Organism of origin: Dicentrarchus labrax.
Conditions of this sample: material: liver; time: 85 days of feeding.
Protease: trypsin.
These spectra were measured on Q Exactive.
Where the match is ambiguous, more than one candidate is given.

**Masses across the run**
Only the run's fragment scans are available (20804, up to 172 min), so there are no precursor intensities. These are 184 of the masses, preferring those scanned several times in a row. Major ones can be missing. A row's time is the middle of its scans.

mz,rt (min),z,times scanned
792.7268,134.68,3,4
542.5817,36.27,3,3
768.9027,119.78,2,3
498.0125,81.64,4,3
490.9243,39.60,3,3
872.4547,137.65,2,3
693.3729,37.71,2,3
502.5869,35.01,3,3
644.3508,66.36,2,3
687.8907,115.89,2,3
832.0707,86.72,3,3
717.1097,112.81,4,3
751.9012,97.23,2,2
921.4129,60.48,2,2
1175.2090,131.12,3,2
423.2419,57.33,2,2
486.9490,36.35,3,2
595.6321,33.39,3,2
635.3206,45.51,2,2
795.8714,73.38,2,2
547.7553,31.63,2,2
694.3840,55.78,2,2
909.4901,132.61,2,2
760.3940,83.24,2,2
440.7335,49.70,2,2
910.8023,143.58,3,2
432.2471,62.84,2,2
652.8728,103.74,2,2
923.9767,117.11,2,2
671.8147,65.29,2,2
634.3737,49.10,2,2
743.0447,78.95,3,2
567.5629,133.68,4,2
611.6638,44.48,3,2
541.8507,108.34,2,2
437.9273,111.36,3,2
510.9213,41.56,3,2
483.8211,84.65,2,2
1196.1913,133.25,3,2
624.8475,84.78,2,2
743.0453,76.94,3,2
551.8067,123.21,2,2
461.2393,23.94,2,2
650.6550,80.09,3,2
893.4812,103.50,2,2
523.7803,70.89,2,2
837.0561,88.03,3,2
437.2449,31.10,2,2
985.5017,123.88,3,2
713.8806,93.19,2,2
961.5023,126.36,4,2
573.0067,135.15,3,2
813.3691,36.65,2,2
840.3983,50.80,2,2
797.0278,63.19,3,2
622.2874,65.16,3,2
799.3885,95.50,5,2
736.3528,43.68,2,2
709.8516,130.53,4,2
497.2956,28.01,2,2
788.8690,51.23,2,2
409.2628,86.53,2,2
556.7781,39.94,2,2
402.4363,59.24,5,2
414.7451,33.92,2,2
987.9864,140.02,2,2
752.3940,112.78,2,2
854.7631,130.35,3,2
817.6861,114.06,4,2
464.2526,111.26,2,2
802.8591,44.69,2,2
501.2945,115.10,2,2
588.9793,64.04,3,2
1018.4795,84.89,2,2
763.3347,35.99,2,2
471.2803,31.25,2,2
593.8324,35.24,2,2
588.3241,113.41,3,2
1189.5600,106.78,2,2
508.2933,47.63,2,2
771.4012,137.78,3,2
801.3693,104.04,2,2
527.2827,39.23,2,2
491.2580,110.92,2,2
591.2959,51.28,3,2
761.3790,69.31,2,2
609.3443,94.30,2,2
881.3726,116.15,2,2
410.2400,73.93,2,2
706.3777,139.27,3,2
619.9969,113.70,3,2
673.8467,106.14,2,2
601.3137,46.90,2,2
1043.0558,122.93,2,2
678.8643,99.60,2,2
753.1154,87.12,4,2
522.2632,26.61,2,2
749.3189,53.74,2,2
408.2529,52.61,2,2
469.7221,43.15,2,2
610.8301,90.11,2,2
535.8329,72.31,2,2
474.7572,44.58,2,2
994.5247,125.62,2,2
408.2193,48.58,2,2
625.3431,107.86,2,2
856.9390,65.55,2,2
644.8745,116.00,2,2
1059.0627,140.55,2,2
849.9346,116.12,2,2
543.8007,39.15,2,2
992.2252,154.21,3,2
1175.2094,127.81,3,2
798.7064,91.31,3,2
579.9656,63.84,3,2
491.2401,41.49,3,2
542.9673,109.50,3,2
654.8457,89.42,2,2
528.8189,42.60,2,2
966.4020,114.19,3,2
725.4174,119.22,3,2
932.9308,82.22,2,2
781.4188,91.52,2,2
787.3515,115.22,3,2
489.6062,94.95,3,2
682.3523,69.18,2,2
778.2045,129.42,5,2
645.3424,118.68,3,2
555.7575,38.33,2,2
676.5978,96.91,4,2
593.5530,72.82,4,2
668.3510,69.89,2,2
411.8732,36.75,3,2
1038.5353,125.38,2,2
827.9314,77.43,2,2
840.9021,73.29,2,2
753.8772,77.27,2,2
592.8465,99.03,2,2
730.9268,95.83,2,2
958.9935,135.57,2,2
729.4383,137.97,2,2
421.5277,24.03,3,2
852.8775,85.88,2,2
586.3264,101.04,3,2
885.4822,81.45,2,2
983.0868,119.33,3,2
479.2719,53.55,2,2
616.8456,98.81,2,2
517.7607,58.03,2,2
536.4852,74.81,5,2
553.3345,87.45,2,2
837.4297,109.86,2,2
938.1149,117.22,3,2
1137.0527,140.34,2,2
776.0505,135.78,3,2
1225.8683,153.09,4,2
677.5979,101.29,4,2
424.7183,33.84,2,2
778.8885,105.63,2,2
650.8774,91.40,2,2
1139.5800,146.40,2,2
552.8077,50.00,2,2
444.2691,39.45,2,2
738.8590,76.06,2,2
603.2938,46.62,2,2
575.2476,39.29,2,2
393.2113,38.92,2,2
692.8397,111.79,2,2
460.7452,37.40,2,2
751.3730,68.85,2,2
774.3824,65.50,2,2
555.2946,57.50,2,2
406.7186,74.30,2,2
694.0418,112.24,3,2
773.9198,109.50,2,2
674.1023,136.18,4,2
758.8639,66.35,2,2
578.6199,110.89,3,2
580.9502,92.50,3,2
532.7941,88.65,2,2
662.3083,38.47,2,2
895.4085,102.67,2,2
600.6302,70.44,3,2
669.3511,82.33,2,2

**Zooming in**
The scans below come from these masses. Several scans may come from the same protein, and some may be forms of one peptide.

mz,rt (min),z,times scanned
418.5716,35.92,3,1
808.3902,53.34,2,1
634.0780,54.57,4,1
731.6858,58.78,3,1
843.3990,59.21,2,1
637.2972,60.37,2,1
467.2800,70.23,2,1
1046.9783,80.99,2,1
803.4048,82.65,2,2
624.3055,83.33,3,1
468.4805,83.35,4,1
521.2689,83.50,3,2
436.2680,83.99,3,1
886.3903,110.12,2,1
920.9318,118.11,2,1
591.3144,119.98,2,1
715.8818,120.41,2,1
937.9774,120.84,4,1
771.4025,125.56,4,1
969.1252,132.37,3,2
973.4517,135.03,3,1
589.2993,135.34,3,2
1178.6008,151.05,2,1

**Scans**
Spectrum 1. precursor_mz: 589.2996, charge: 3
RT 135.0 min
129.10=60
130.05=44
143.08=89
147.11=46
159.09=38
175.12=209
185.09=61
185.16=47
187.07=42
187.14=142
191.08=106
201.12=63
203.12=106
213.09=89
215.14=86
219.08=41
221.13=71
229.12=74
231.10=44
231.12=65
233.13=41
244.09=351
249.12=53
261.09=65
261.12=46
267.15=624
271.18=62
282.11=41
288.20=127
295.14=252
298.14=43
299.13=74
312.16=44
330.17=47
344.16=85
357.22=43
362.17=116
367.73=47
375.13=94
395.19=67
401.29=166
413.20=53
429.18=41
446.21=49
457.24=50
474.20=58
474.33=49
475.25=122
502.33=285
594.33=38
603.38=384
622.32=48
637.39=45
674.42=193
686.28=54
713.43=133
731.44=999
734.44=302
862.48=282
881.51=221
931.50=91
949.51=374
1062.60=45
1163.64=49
Call: no peptide assigned

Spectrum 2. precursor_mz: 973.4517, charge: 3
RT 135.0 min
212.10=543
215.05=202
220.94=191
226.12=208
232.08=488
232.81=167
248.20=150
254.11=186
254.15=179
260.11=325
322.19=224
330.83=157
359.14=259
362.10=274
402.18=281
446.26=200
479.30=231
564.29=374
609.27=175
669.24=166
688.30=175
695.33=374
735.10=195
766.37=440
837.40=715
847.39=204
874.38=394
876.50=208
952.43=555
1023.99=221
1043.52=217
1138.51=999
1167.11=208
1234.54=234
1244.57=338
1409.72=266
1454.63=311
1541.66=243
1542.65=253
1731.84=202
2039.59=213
Call: TYHATNWVSTTLSGMQWDAAMNAGFR picked at isotope +2
Chance of being right: 90%
Assignments: 260.11 is int(MQ), 322.19 is y2, 402.18 is b3, 564.29 is y5, 688.30 is b6, 695.33 is y6, 766.37 is y7, 837.40 is y8, 874.38 is b7, 952.43 is y9, 1138.51 is y10, 1244.57 is b11-H2O, 1454.63 is y13, 1541.66 is y14, 1542.65 is y14 isotope

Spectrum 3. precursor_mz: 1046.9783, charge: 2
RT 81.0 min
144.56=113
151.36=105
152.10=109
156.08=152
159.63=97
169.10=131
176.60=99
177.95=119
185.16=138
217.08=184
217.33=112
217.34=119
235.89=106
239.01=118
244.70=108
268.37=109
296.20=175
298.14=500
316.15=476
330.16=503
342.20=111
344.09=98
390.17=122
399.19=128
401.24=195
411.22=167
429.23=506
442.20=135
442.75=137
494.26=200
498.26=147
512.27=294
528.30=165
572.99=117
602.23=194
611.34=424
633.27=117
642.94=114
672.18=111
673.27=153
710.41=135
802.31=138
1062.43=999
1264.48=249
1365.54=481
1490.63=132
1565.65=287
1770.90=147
Call: VSELVTVTSDPYEAC[Carbamidomethyl]QSAH
Chance of being right: 99%
Assignments: 156.08 is y1, 169.10 is b2-H2O, 217.08 is int(SE), 298.14 is b3-H2O, 316.15 is b3, 330.16 is int(SEL), 390.17 is int(PYE), 401.24 is a4, 411.22 is b4-H2O, 429.23 is b4, 442.20 is y4, 528.30 is b5, 602.23 is y5, 611.34 is b6-H2O, 673.27 is y6, 710.41 is b7-H2O, 802.31 is y7, 1062.43 is y9, 1264.48 is y11, 1365.54 is y12, 1565.65 is y14

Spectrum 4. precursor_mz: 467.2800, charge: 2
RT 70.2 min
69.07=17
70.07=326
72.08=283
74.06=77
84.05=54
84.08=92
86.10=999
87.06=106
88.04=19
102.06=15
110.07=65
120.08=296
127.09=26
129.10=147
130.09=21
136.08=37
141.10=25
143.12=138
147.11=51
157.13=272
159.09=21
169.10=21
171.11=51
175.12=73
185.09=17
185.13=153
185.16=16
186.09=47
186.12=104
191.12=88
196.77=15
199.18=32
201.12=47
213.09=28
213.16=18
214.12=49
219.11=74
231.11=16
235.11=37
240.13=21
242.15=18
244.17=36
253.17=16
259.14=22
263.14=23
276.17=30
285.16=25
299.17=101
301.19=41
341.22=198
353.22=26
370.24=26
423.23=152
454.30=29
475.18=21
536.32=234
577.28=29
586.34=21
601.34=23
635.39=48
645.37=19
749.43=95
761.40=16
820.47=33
Call: LANVLFTR
Chance of being right: 99%
Assignments: 72.08 is imm(V), 74.06 is imm(T), 86.10 is imm(L/I), 87.06 is imm(N), 120.08 is imm(F), 157.13 is a2, 175.12 is y1, 185.13 is b2, 185.16 is int(VL-CO), 186.09 is int(AN), 186.12 is int(NV-CO), 213.16 is int(VL), 214.12 is int(NV), 259.14 is y2-NH3, 276.17 is y2, 285.16 is int(ANV), 299.17 is b3, 423.23 is y3, 536.32 is y4, 635.39 is y5, 749.43 is y6, 820.47 is y7

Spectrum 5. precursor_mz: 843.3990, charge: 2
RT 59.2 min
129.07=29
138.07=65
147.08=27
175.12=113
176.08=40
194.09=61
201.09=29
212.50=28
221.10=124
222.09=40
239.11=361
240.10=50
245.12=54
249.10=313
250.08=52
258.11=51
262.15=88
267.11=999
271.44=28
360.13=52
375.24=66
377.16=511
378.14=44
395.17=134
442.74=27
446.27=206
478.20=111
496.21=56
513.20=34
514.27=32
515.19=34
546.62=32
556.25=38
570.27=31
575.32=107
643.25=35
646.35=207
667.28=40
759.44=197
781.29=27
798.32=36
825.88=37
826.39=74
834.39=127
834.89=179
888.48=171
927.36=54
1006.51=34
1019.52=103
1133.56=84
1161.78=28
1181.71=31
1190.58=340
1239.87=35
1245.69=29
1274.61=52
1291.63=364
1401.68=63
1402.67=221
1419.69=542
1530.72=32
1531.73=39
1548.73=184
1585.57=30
Call: HEQTGNMELAEALSR
Chance of being right: 99%
Assignments: 175.12 is y1, 201.09 is int(AE), 239.11 is a2, 240.10 is int(EQ-H2O), 245.12 is y2-NH3, 249.10 is b2-H2O, 258.11 is int(EQ), 262.15 is y2, 267.11 is b2, 375.24 is y3, 377.16 is b3-H2O, 378.14 is b3-NH3, 395.17 is b3, 446.27 is y4, 478.20 is b4-H2O, 496.21 is b4, 556.25 is b10++, 575.32 is y5, 646.35 is y6, 667.28 is b6, 759.44 is y7, 781.29 is b7-NH3, 798.32 is b7, 834.39 is precursor-H2O++, 834.89 is precursor-NH3++, 888.48 is y8, 927.36 is b8, 1019.52 is y9, 1133.56 is y10, 1190.58 is y11, 1274.61 is y12-NH3, 1291.63 is y12, 1401.68 is y13-H2O, 1402.67 is y13-NH3, 1419.69 is y13, 1530.72 is y14-H2O, 1531.73 is y14-H2O isotope, 1548.73 is y14

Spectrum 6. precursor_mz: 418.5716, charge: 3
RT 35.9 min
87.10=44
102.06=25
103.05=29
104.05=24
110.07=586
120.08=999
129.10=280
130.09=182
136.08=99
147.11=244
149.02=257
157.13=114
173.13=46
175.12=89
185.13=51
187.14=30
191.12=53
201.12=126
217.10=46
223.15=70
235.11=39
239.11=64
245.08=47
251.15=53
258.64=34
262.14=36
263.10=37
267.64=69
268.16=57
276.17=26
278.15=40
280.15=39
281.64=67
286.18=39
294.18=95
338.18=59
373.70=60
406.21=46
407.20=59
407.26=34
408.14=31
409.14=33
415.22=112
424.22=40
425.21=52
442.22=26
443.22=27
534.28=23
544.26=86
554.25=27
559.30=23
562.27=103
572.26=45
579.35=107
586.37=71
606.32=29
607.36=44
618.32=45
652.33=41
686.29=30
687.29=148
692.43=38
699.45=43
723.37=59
Call: HTVSHIATLFK
Chance of being right: 99%
Assignments: 110.07 is imm(H), 120.08 is imm(F), 129.10 is y1-H2O, 130.09 is y1-NH3, 147.11 is y1, 157.13 is int(IA-CO), 173.13 is int(TV-CO), 185.13 is int(IA), 201.12 is int(TV), 223.15 is int(HI-CO), 239.11 is b2, 251.15 is int(HI), 268.16 is int(IAT-H2O), 276.17 is y2-H2O, 281.64 is b5++, 286.18 is int(IAT), 294.18 is y2, 338.18 is b3, 373.70 is b7++, 407.20 is b4-H2O, 407.26 is y3, 415.22 is b8-H2O++, 424.22 is b8++, 425.21 is b4, 534.28 is a5, 544.26 is b5-H2O, 562.27 is b5, 579.35 is y5, 692.43 is y6

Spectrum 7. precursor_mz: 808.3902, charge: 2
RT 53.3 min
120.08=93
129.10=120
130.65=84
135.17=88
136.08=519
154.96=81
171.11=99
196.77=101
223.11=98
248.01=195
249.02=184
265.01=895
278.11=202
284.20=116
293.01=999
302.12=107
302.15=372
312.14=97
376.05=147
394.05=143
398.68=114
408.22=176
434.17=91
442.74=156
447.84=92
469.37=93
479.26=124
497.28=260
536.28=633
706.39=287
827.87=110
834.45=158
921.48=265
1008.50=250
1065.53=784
Call: SSYGGVGSSGAAVGAGGFK
Chance of being right: 90%
Assignments: 120.08 is imm(F), 129.10 is y1-H2O, 136.08 is imm(Y), 171.11 is int(AV), 278.11 is int(YGG), 408.22 is y4, 434.17 is b5-H2O, 479.26 is y5, 536.28 is y6, 706.39 is y8, 834.45 is y10, 921.48 is y11, 1008.50 is y12, 1065.53 is y13

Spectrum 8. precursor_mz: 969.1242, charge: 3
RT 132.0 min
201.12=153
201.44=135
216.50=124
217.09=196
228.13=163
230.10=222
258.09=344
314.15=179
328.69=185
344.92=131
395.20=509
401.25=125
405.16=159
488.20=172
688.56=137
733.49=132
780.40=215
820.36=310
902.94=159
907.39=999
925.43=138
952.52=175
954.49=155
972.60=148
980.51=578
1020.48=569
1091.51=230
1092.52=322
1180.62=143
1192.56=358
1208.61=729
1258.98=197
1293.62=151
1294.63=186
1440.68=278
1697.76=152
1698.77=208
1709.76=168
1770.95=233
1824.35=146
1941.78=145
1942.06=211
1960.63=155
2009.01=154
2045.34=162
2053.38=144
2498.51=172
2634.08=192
Call: unassigned

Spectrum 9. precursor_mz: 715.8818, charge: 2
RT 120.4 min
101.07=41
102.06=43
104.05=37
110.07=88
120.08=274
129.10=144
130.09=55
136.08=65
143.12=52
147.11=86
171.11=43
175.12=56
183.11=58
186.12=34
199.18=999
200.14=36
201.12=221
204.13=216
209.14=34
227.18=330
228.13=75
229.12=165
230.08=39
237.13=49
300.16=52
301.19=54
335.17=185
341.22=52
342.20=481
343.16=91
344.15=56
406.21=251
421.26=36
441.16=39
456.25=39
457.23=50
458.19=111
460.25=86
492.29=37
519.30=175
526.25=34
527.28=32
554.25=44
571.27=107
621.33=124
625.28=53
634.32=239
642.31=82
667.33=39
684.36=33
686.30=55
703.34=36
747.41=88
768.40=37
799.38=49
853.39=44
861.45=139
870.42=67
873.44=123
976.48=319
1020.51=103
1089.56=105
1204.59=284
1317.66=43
Call: ILDIDNIDLAMGK
Chance of being right: 99%
Assignments: 104.05 is imm(M), 129.10 is y1-H2O, 130.09 is y1-NH3, 147.11 is y1, 186.12 is y2-H2O, 199.18 is a2, 200.14 is int(NI-CO), 201.12 is int(LD-CO), 204.13 is y2, 227.18 is b2, 228.13 is int(NI), 229.12 is int(LD), 230.08 is int(DN), 300.16 is int(DLA), 335.17 is y3, 342.20 is b3, 343.16 is int(IDN), 344.15 is int(DID), 406.21 is y4, 456.25 is int(IDNI), 457.23 is int(LDID), 458.19 is int(DIDN), 519.30 is y5, 634.32 is y6, 667.33 is b6-NH3, 684.36 is b6, 747.41 is y7, 861.45 is y8, 976.48 is y9, 1089.56 is y10, 1204.59 is y11, 1317.66 is y12

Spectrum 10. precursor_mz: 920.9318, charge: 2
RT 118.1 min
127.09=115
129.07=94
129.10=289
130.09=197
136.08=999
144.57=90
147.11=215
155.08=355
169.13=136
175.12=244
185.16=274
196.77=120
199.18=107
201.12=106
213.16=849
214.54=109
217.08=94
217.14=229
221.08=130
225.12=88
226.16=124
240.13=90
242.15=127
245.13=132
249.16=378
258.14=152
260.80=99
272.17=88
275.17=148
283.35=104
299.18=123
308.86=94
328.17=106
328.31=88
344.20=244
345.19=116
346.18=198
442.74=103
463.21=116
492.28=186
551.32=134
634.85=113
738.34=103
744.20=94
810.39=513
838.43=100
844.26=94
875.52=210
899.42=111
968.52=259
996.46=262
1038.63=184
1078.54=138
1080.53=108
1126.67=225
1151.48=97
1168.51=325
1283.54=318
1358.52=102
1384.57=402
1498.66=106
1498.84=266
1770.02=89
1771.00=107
Call: VLMLTDGDADSFLC[Carbamidomethyl]QR
Chance of being right: 99%
Assignments: 175.12 is y1, 185.16 is a2, 213.16 is b2, 328.17 is int(MLT-H2O), 344.20 is b3, 346.18 is int(MLT), 463.21 is y3, 810.39 is y6, 996.46 is y8, 1151.48 is y10-NH3, 1168.51 is y10, 1283.54 is y11, 1384.57 is y12

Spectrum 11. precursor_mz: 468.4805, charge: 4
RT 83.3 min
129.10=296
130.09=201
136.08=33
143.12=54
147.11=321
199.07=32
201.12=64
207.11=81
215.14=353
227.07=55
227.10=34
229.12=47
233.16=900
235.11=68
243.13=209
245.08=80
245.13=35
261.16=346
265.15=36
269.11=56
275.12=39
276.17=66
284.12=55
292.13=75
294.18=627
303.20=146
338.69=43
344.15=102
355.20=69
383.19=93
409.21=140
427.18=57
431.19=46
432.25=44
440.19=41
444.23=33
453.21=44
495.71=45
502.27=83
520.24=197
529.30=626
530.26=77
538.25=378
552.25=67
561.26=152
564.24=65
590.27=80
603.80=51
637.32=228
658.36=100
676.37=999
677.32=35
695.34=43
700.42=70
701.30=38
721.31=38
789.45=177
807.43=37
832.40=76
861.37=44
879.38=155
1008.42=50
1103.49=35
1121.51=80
Call: LESDLHHMTGLVEDFK
Chance of being right: 99%
Assignments: 129.10 is y1-H2O, 130.09 is y1-NH3, 147.11 is y1, 215.14 is a2, 243.13 is b2, 276.17 is y2-H2O, 294.18 is y2, 344.15 is int(VED), 409.21 is y3, 427.18 is int(HMTG), 453.21 is int(SDLH), 520.24 is y4-H2O, 538.25 is y4, 552.25 is b10-H2O++, 561.26 is b10++, 637.32 is y5, 695.34 is b6, 807.43 is y7, 832.40 is b7, 1103.49 is b10-H2O, 1121.51 is b10
Probable second peptide in the scan: FLFPEGVK [z=2] - 261.16 is b2, 303.20 is y3, 432.25 is y4, 529.30 is y5, 676.37 is y6, 789.45 is y7

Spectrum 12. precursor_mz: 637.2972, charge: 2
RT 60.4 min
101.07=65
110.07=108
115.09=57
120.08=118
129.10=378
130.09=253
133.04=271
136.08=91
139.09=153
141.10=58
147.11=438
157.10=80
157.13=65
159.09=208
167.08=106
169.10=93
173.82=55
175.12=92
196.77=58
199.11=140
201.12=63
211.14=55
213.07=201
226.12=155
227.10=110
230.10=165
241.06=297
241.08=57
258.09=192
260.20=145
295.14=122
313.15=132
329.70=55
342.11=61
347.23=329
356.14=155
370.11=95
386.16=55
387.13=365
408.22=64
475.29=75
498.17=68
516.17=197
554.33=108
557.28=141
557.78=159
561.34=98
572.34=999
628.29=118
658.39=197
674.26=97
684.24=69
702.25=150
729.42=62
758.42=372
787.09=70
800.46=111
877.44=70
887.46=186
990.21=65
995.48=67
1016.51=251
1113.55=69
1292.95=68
Call: C[Carbamidomethyl]PEEWPQSLK
Chance of being right: 99%
Assignments: 101.07 is imm(Q), 129.10 is y1-H2O, 130.09 is y1-NH3, 133.04 is a1, 147.11 is y1, 159.09 is imm(W), 199.11 is int(PE-CO), 201.12 is int(SL), 226.12 is int(PQ), 227.10 is int(PE), 230.10 is a2, 258.09 is b2, 260.20 is y2, 295.14 is int(PQS-H2O), 313.15 is int(PQS), 347.23 is y3, 356.14 is int(PEE), 387.13 is b3, 475.29 is y4, 498.17 is b4-H2O, 516.17 is b4, 554.33 is y5-H2O, 557.28 is y9++, 557.78 is y9++ isotope, 572.34 is y5, 628.29 is precursor-H2O++, 674.26 is a5, 684.24 is b5-H2O, 702.25 is b5, 758.42 is y6, 887.46 is y7, 1016.51 is y8, 1113.55 is y9
Probable second peptide in the scan: ALSTSHVDTTVAAPSSVLR [z=3] - 175.12 is y1, 561.34 is y5, 658.39 is y6, 729.42 is y7, 800.46 is y8

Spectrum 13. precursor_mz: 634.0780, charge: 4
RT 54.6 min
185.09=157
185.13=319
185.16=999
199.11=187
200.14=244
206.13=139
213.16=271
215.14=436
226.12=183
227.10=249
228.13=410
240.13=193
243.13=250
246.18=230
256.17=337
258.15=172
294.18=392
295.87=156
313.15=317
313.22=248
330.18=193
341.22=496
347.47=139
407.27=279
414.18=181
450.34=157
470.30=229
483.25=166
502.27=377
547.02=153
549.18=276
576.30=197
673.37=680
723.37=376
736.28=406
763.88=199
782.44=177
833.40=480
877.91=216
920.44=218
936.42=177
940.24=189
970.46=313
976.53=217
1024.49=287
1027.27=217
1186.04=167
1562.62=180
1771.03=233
Call: LVKEPQSPETQVNIHC[Carbamidomethyl]PC[Carbamidomethyl]GLVK
Chance of being right: 90%
Assignments: 185.16 is a2, 213.16 is b2, 246.18 is y2, 313.15 is int(PQS), 470.30 is b4, 483.25 is int(KEPQ), 673.37 is y6, 782.44 is b7, 833.40 is y7, 970.46 is y8

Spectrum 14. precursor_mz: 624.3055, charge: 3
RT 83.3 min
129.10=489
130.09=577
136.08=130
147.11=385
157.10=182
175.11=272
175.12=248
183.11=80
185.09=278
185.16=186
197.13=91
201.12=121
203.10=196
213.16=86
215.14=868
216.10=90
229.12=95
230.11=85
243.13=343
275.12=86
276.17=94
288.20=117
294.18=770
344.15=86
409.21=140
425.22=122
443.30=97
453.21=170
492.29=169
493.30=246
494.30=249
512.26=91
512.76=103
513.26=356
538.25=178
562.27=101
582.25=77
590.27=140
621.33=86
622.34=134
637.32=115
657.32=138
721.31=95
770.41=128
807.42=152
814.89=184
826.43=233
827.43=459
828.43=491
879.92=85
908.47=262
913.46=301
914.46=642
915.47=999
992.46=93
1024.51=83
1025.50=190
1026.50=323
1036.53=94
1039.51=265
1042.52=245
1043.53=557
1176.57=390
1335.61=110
Same neutral mass as scan 11, at another charge and at about the same time. The peaks in common include that scan's b2, y1, y2, y3, y4, y5 and y7.
Call: LESDLHHMTGLVEDFK
Chance of being right: 99%
Assignments: 129.10 is y1-H2O, 130.09 is y1-NH3, 147.11 is y1, 215.14 is a2, 243.13 is b2, 276.17 is y2-H2O, 294.18 is y2, 344.15 is int(VED), 409.21 is y3, 453.21 is int(SDLH), 538.25 is y4, 637.32 is y5, 657.32 is y11++, 807.42 is y7, 814.89 is y14++, 908.47 is y8, 1039.51 is y9, 1176.57 is y10

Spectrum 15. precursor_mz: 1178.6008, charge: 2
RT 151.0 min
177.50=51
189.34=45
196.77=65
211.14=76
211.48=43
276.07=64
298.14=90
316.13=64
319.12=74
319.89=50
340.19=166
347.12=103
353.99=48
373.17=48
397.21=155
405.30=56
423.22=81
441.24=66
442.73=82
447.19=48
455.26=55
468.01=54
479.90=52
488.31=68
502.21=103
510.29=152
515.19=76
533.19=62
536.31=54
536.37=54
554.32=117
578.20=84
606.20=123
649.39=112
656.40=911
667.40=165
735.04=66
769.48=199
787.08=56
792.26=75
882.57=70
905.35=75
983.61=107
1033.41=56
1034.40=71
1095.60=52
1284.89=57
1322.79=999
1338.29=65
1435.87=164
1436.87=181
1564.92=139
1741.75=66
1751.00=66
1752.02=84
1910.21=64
Call: GSDC[Carbamidomethyl]WWELPIETLLPAEVLK
Chance of being right: 90%
Assignments: 211.14 is int(LP), 276.07 is int(DC[Carbamidomethyl]), 298.14 is int(PAE), 316.13 is int(WE), 319.12 is int(C[Carbamidomethyl]W-CO), 340.19 is int(ELP), 347.12 is int(C[Carbamidomethyl]W), 397.21 is int(PAEV), 441.24 is int(PIET), 488.31 is y4, 502.21 is int(WWE), 510.29 is int(PAEVL), 533.19 is int(C[Carbamidomethyl]WW), 554.32 is int(PIETL), 578.20 is a5, 606.20 is b5, 656.40 is y6, 667.40 is int(PIETLL), 769.48 is y7, 792.26 is b6, 882.57 is y8, 983.61 is y9, 1034.40 is b8, 1322.79 is y12, 1435.87 is y13, 1436.87 is y13 isotope, 1564.92 is y14, 1751.00 is y15

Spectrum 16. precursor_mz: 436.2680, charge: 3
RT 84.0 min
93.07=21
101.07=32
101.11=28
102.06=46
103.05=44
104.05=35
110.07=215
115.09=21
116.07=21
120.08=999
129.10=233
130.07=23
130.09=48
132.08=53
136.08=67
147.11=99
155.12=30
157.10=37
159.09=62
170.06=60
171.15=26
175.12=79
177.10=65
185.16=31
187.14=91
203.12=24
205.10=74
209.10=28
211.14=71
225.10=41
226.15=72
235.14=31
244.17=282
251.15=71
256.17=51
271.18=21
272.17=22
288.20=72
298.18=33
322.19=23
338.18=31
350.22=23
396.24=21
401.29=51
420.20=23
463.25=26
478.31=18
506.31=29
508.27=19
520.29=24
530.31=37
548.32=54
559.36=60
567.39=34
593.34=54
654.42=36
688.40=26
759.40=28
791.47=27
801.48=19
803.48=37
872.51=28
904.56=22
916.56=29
Call: FGVVLHSPLIPK
Chance of being right: 99%
Assignments: 101.11 is imm(K), 110.07 is imm(H), 120.08 is imm(F), 129.10 is y1-H2O, 130.09 is y1-NH3, 147.11 is y1, 157.10 is int(GV), 177.10 is a2, 205.10 is b2, 211.14 is int(PL), 225.10 is int(HS), 226.15 is y2-H2O, 244.17 is y2, 251.15 is int(LH), 256.17 is int(GVV), 298.18 is int(SPL), 338.18 is int(LHS), 350.22 is int(VLH), 396.24 is y7++, 567.39 is y5, 654.42 is y6, 791.47 is y7, 904.56 is y8

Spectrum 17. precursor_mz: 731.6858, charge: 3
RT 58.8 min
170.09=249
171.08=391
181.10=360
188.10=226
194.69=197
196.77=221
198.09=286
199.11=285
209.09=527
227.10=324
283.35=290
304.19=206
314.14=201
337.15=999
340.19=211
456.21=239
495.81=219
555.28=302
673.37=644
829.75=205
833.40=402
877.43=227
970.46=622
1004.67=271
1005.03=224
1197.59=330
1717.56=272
Against scan 13, the neutral mass is about 340.25 Da lighter. Shared peaks include scan 13's y6, y7 and y8.
Call: EPQSPETQVNIHC[Carbamidomethyl]PC[Carbamidomethyl]GLVK
Chance of being right: 90%
Assignments: 199.11 is a2, 209.09 is b2-H2O, 227.10 is b2, 314.14 is int(SPE), 337.15 is b3-H2O, 456.21 is int(PETQ), 555.28 is int(PETQV), 673.37 is y6, 833.40 is y7, 970.46 is y8, 1197.59 is y10

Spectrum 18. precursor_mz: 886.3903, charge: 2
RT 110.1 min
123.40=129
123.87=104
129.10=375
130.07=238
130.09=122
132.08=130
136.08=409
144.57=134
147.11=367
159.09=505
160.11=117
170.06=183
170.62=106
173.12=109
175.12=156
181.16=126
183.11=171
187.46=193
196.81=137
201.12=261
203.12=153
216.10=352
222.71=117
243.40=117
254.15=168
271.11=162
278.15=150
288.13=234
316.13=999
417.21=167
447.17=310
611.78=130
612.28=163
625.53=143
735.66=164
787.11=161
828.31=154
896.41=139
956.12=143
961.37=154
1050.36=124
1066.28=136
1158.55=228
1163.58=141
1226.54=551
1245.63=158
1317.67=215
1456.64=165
Call: WEMVSNENFEEVMK
Chance of being right: 90%
Assignments: 129.10 is y1-H2O, 130.09 is y1-NH3, 147.11 is y1, 159.09 is imm(W), 278.15 is y2, 288.13 is a2, 316.13 is b2, 447.17 is b3, 896.41 is y7, 1226.54 is y10, 1456.64 is y12

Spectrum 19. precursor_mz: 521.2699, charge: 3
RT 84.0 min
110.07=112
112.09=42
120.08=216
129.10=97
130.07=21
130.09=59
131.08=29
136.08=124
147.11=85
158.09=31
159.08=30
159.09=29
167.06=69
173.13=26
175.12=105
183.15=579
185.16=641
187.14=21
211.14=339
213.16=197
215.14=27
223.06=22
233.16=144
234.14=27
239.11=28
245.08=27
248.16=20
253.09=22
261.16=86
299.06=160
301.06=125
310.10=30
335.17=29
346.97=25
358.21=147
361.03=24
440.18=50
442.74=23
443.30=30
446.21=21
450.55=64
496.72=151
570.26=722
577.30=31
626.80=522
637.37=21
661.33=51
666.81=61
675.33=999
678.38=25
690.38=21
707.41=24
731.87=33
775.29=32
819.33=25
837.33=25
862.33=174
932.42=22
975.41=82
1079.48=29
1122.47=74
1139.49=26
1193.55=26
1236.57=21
Call: VILAC[Carbamidomethyl]RDMDRANK
Chance of being right: 60%
Assignments: 112.09 is imm(R-NH3), 129.10 is y1-H2O, 130.09 is y1-NH3, 131.08 is y2++, 147.11 is y1, 185.16 is a2, 213.16 is b2, 261.16 is y2, 450.55 is y11+++, 666.81 is y11-NH3++, 675.33 is y11++, 731.87 is y12++, 1236.57 is y10

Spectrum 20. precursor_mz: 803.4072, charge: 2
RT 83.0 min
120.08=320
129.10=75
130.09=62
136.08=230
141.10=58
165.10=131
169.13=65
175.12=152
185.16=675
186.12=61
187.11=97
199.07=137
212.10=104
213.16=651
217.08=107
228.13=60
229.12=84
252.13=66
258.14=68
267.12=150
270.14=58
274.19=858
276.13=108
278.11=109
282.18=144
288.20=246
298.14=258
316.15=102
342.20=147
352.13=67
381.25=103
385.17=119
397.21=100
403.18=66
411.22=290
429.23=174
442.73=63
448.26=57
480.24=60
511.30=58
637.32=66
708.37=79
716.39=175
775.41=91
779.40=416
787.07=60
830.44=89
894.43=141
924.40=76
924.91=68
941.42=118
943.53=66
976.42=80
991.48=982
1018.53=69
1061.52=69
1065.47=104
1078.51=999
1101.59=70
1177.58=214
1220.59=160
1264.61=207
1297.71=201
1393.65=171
Call: IVESVSPDAAFTDVR
Chance of being right: 99%
Assignments: 120.08 is imm(F), 175.12 is y1, 185.16 is a2, 187.11 is int(SV), 199.07 is int(ES-H2O), 213.16 is b2, 217.08 is int(ES), 229.12 is int(VE), 274.19 is y2, 298.14 is int(VES-H2O), 316.15 is int(VES), 342.20 is b3, 403.18 is int(ESVS), 411.22 is b4-H2O, 429.23 is b4, 637.32 is y5, 708.37 is y6, 779.40 is y7, 894.43 is y8, 991.48 is y9, 1078.51 is y10, 1177.58 is y11, 1264.61 is y12, 1393.65 is y13

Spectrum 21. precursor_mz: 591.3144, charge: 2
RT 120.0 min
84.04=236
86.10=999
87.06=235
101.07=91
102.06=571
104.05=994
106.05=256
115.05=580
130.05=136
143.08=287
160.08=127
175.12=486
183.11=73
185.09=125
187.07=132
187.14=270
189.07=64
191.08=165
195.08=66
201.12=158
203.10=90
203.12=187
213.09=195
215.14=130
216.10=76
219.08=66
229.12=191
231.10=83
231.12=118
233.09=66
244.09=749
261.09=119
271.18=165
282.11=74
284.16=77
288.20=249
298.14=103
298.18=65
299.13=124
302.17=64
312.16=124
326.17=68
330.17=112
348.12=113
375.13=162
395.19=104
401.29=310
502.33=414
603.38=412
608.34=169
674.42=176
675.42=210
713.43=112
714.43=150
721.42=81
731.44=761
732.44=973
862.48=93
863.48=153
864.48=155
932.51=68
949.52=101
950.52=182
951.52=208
Call: MTDLIGGLFSK
Chance of being right: 90%
Assignments: 86.10 is imm(L/I), 104.05 is imm(M), 233.09 is b2, 348.12 is b3, 608.34 is y6, 721.42 is y7, 932.51 is y9-NH3

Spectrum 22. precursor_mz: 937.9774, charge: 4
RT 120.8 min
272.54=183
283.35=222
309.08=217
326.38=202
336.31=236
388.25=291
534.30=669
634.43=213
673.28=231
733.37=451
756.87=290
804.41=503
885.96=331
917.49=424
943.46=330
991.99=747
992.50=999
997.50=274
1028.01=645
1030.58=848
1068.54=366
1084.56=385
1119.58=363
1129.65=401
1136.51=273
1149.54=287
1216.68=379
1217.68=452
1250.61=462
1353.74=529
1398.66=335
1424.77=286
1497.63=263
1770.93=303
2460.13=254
Call: GKPLPDPYEASQDLAIAPDMTNAHSVLIASEEQLK
Chance of being right: 90%
Assignments: 388.25 is y3, 673.28 is int(PDPYEA), 733.37 is y6, 804.41 is y7, 885.96 is y16++, 917.49 is y8, 943.46 is y17++, 991.99 is y18++, 992.50 is y18++ isotope, 997.50 is b9, 1030.58 is y9, 1068.54 is b10, 1119.58 is y21++, 1129.65 is y10, 1216.68 is y11, 1217.68 is y11 isotope, 1353.74 is y12, 1398.66 is b13, 1424.77 is y13, 1770.93 is y16

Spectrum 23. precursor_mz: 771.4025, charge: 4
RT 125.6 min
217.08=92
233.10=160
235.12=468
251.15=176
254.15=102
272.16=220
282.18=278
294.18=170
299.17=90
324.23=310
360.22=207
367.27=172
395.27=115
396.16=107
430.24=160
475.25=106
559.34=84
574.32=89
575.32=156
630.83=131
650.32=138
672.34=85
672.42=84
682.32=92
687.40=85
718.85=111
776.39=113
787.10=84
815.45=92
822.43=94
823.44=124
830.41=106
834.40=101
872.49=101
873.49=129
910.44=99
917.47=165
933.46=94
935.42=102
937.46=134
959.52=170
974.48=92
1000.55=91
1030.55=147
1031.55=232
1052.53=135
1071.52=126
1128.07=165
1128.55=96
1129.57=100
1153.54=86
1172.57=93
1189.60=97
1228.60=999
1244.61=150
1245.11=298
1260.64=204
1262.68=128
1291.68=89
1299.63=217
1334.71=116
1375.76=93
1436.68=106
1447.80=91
Call: SIAPILPHLAEEVYLHAPGHDQGETLFK
Chance of being right: 90%
Assignments: 254.15 is b3-H2O, 272.16 is b3, 282.18 is int(IAP), 294.18 is y2, 324.23 is int(PIL), 395.27 is int(IAPI), 650.32 is y12++, 718.85 is y13++, 822.43 is y7, 937.46 is y8, 1228.60 is y11, 1244.61 is y22++, 1245.11 is y22++ isotope, 1299.63 is y12, 1436.68 is y13

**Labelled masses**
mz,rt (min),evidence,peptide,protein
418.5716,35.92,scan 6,HTVSHIATLFK,iars2
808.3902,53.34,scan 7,SSYGGVGSSGAAVGAGGFK,KRT8
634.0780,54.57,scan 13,LVKEPQSPETQVNIHC[Carbamidomethyl]PC[Carbamidomethyl]GLVK,trans-L-3-hydroxyproline dehydratase (A0A8C4F3H9)
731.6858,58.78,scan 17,EPQSPETQVNIHC[Carbamidomethyl]PC[Carbamidomethyl]GLVK,trans-L-3-hydroxyproline dehydratase (A0A8C4F3H9)
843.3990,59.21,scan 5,HEQTGNMELAEALSR,Dolichyl-diphosphooligosaccharide--protein glycosyltransferase 48 kDa subunit (A0A8C4GMC9)
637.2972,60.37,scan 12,C[Carbamidomethyl]PEEWPQSLK,2-hydroxyacyl-CoA lyase 2 (A0A8C4EM05)
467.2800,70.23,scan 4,LANVLFTR,Uncharacterized protein (A0A8C4EWM1)
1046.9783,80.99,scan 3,VSELVTVTSDPYEAC[Carbamidomethyl]QSAH,ugdh
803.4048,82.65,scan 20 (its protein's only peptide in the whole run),IVESVSPDAAFTDVR,Uncharacterized protein (A0A8P4GRV6) (rests on one peptide)
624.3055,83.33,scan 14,LESDLHHMTGLVEDFK,KRT8
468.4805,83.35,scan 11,LESDLHHMTGLVEDFK,KRT8
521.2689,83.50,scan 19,VILAC[Carbamidomethyl]RDMDRANK (uncertain),"Uncharacterized protein (A0A8C4EWM1), if the peptide is right"
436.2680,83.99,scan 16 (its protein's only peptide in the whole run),FGVVLHSPLIPK,arylamine N-acetyltransferase (A0A8P4G610) (rests on one peptide)
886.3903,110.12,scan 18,WEMVSNENFEEVMK,RBP2
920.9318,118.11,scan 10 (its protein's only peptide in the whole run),VLMLTDGDADSFLC[Carbamidomethyl]QR,spata20 (rests on one peptide)
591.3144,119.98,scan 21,MTDLIGGLFSK,Mitochondrial import inner membrane translocase subunit TIM44 (A0A8C4GLB9)
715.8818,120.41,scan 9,ILDIDNIDLAMGK,Mitochondrial import inner membrane translocase subunit TIM44 (A0A8C4GLB9)
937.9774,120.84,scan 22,GKPLPDPYEASQDLAIAPDMTNAHSVLIASEEQLK,llgl1
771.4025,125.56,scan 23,SIAPILPHLAEEVYLHAPGHDQGETLFK,iars2
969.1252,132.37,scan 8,not assigned,-
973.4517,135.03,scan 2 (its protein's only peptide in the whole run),TYHATNWVSTTLSGMQWDAAMNAGFR picked at isotope +2,Heme binding protein 2 (A0A8C4HKC3) (rests on one peptide)
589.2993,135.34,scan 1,not assigned,-
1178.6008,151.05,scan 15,GSDC[Carbamidomethyl]WWELPIETLLPAEVLK,iars2

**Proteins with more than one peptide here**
- Scans 6, 15 and 23: 3 peptides of Isoleucine--tRNA ligase, mitochondrial (iars2, A0A8C4GS66). These scans cover residues 548-558, 561-580 and 859-886 of its 1039 residues.
- Scans 7, 11 and 14: 2 peptides of 'Keratin, type II cytoskeletal 8' (KRT8, E6ZFH1). These scans cover residues 48-66 and 204-219 of its 557 residues.
- Scans 9 and 21: 2 peptides of Mitochondrial import inner membrane translocase subunit TIM44 (A0A8C4GLB9). These scans cover residues 267-277 and 353-365 of its 467 residues.
- Scans 13 and 17: 2 peptides of trans-L-3-hydroxyproline dehydratase (LOC127368129, A0A8C4F3H9). These scans cover residues 113-134 of its 344 residues.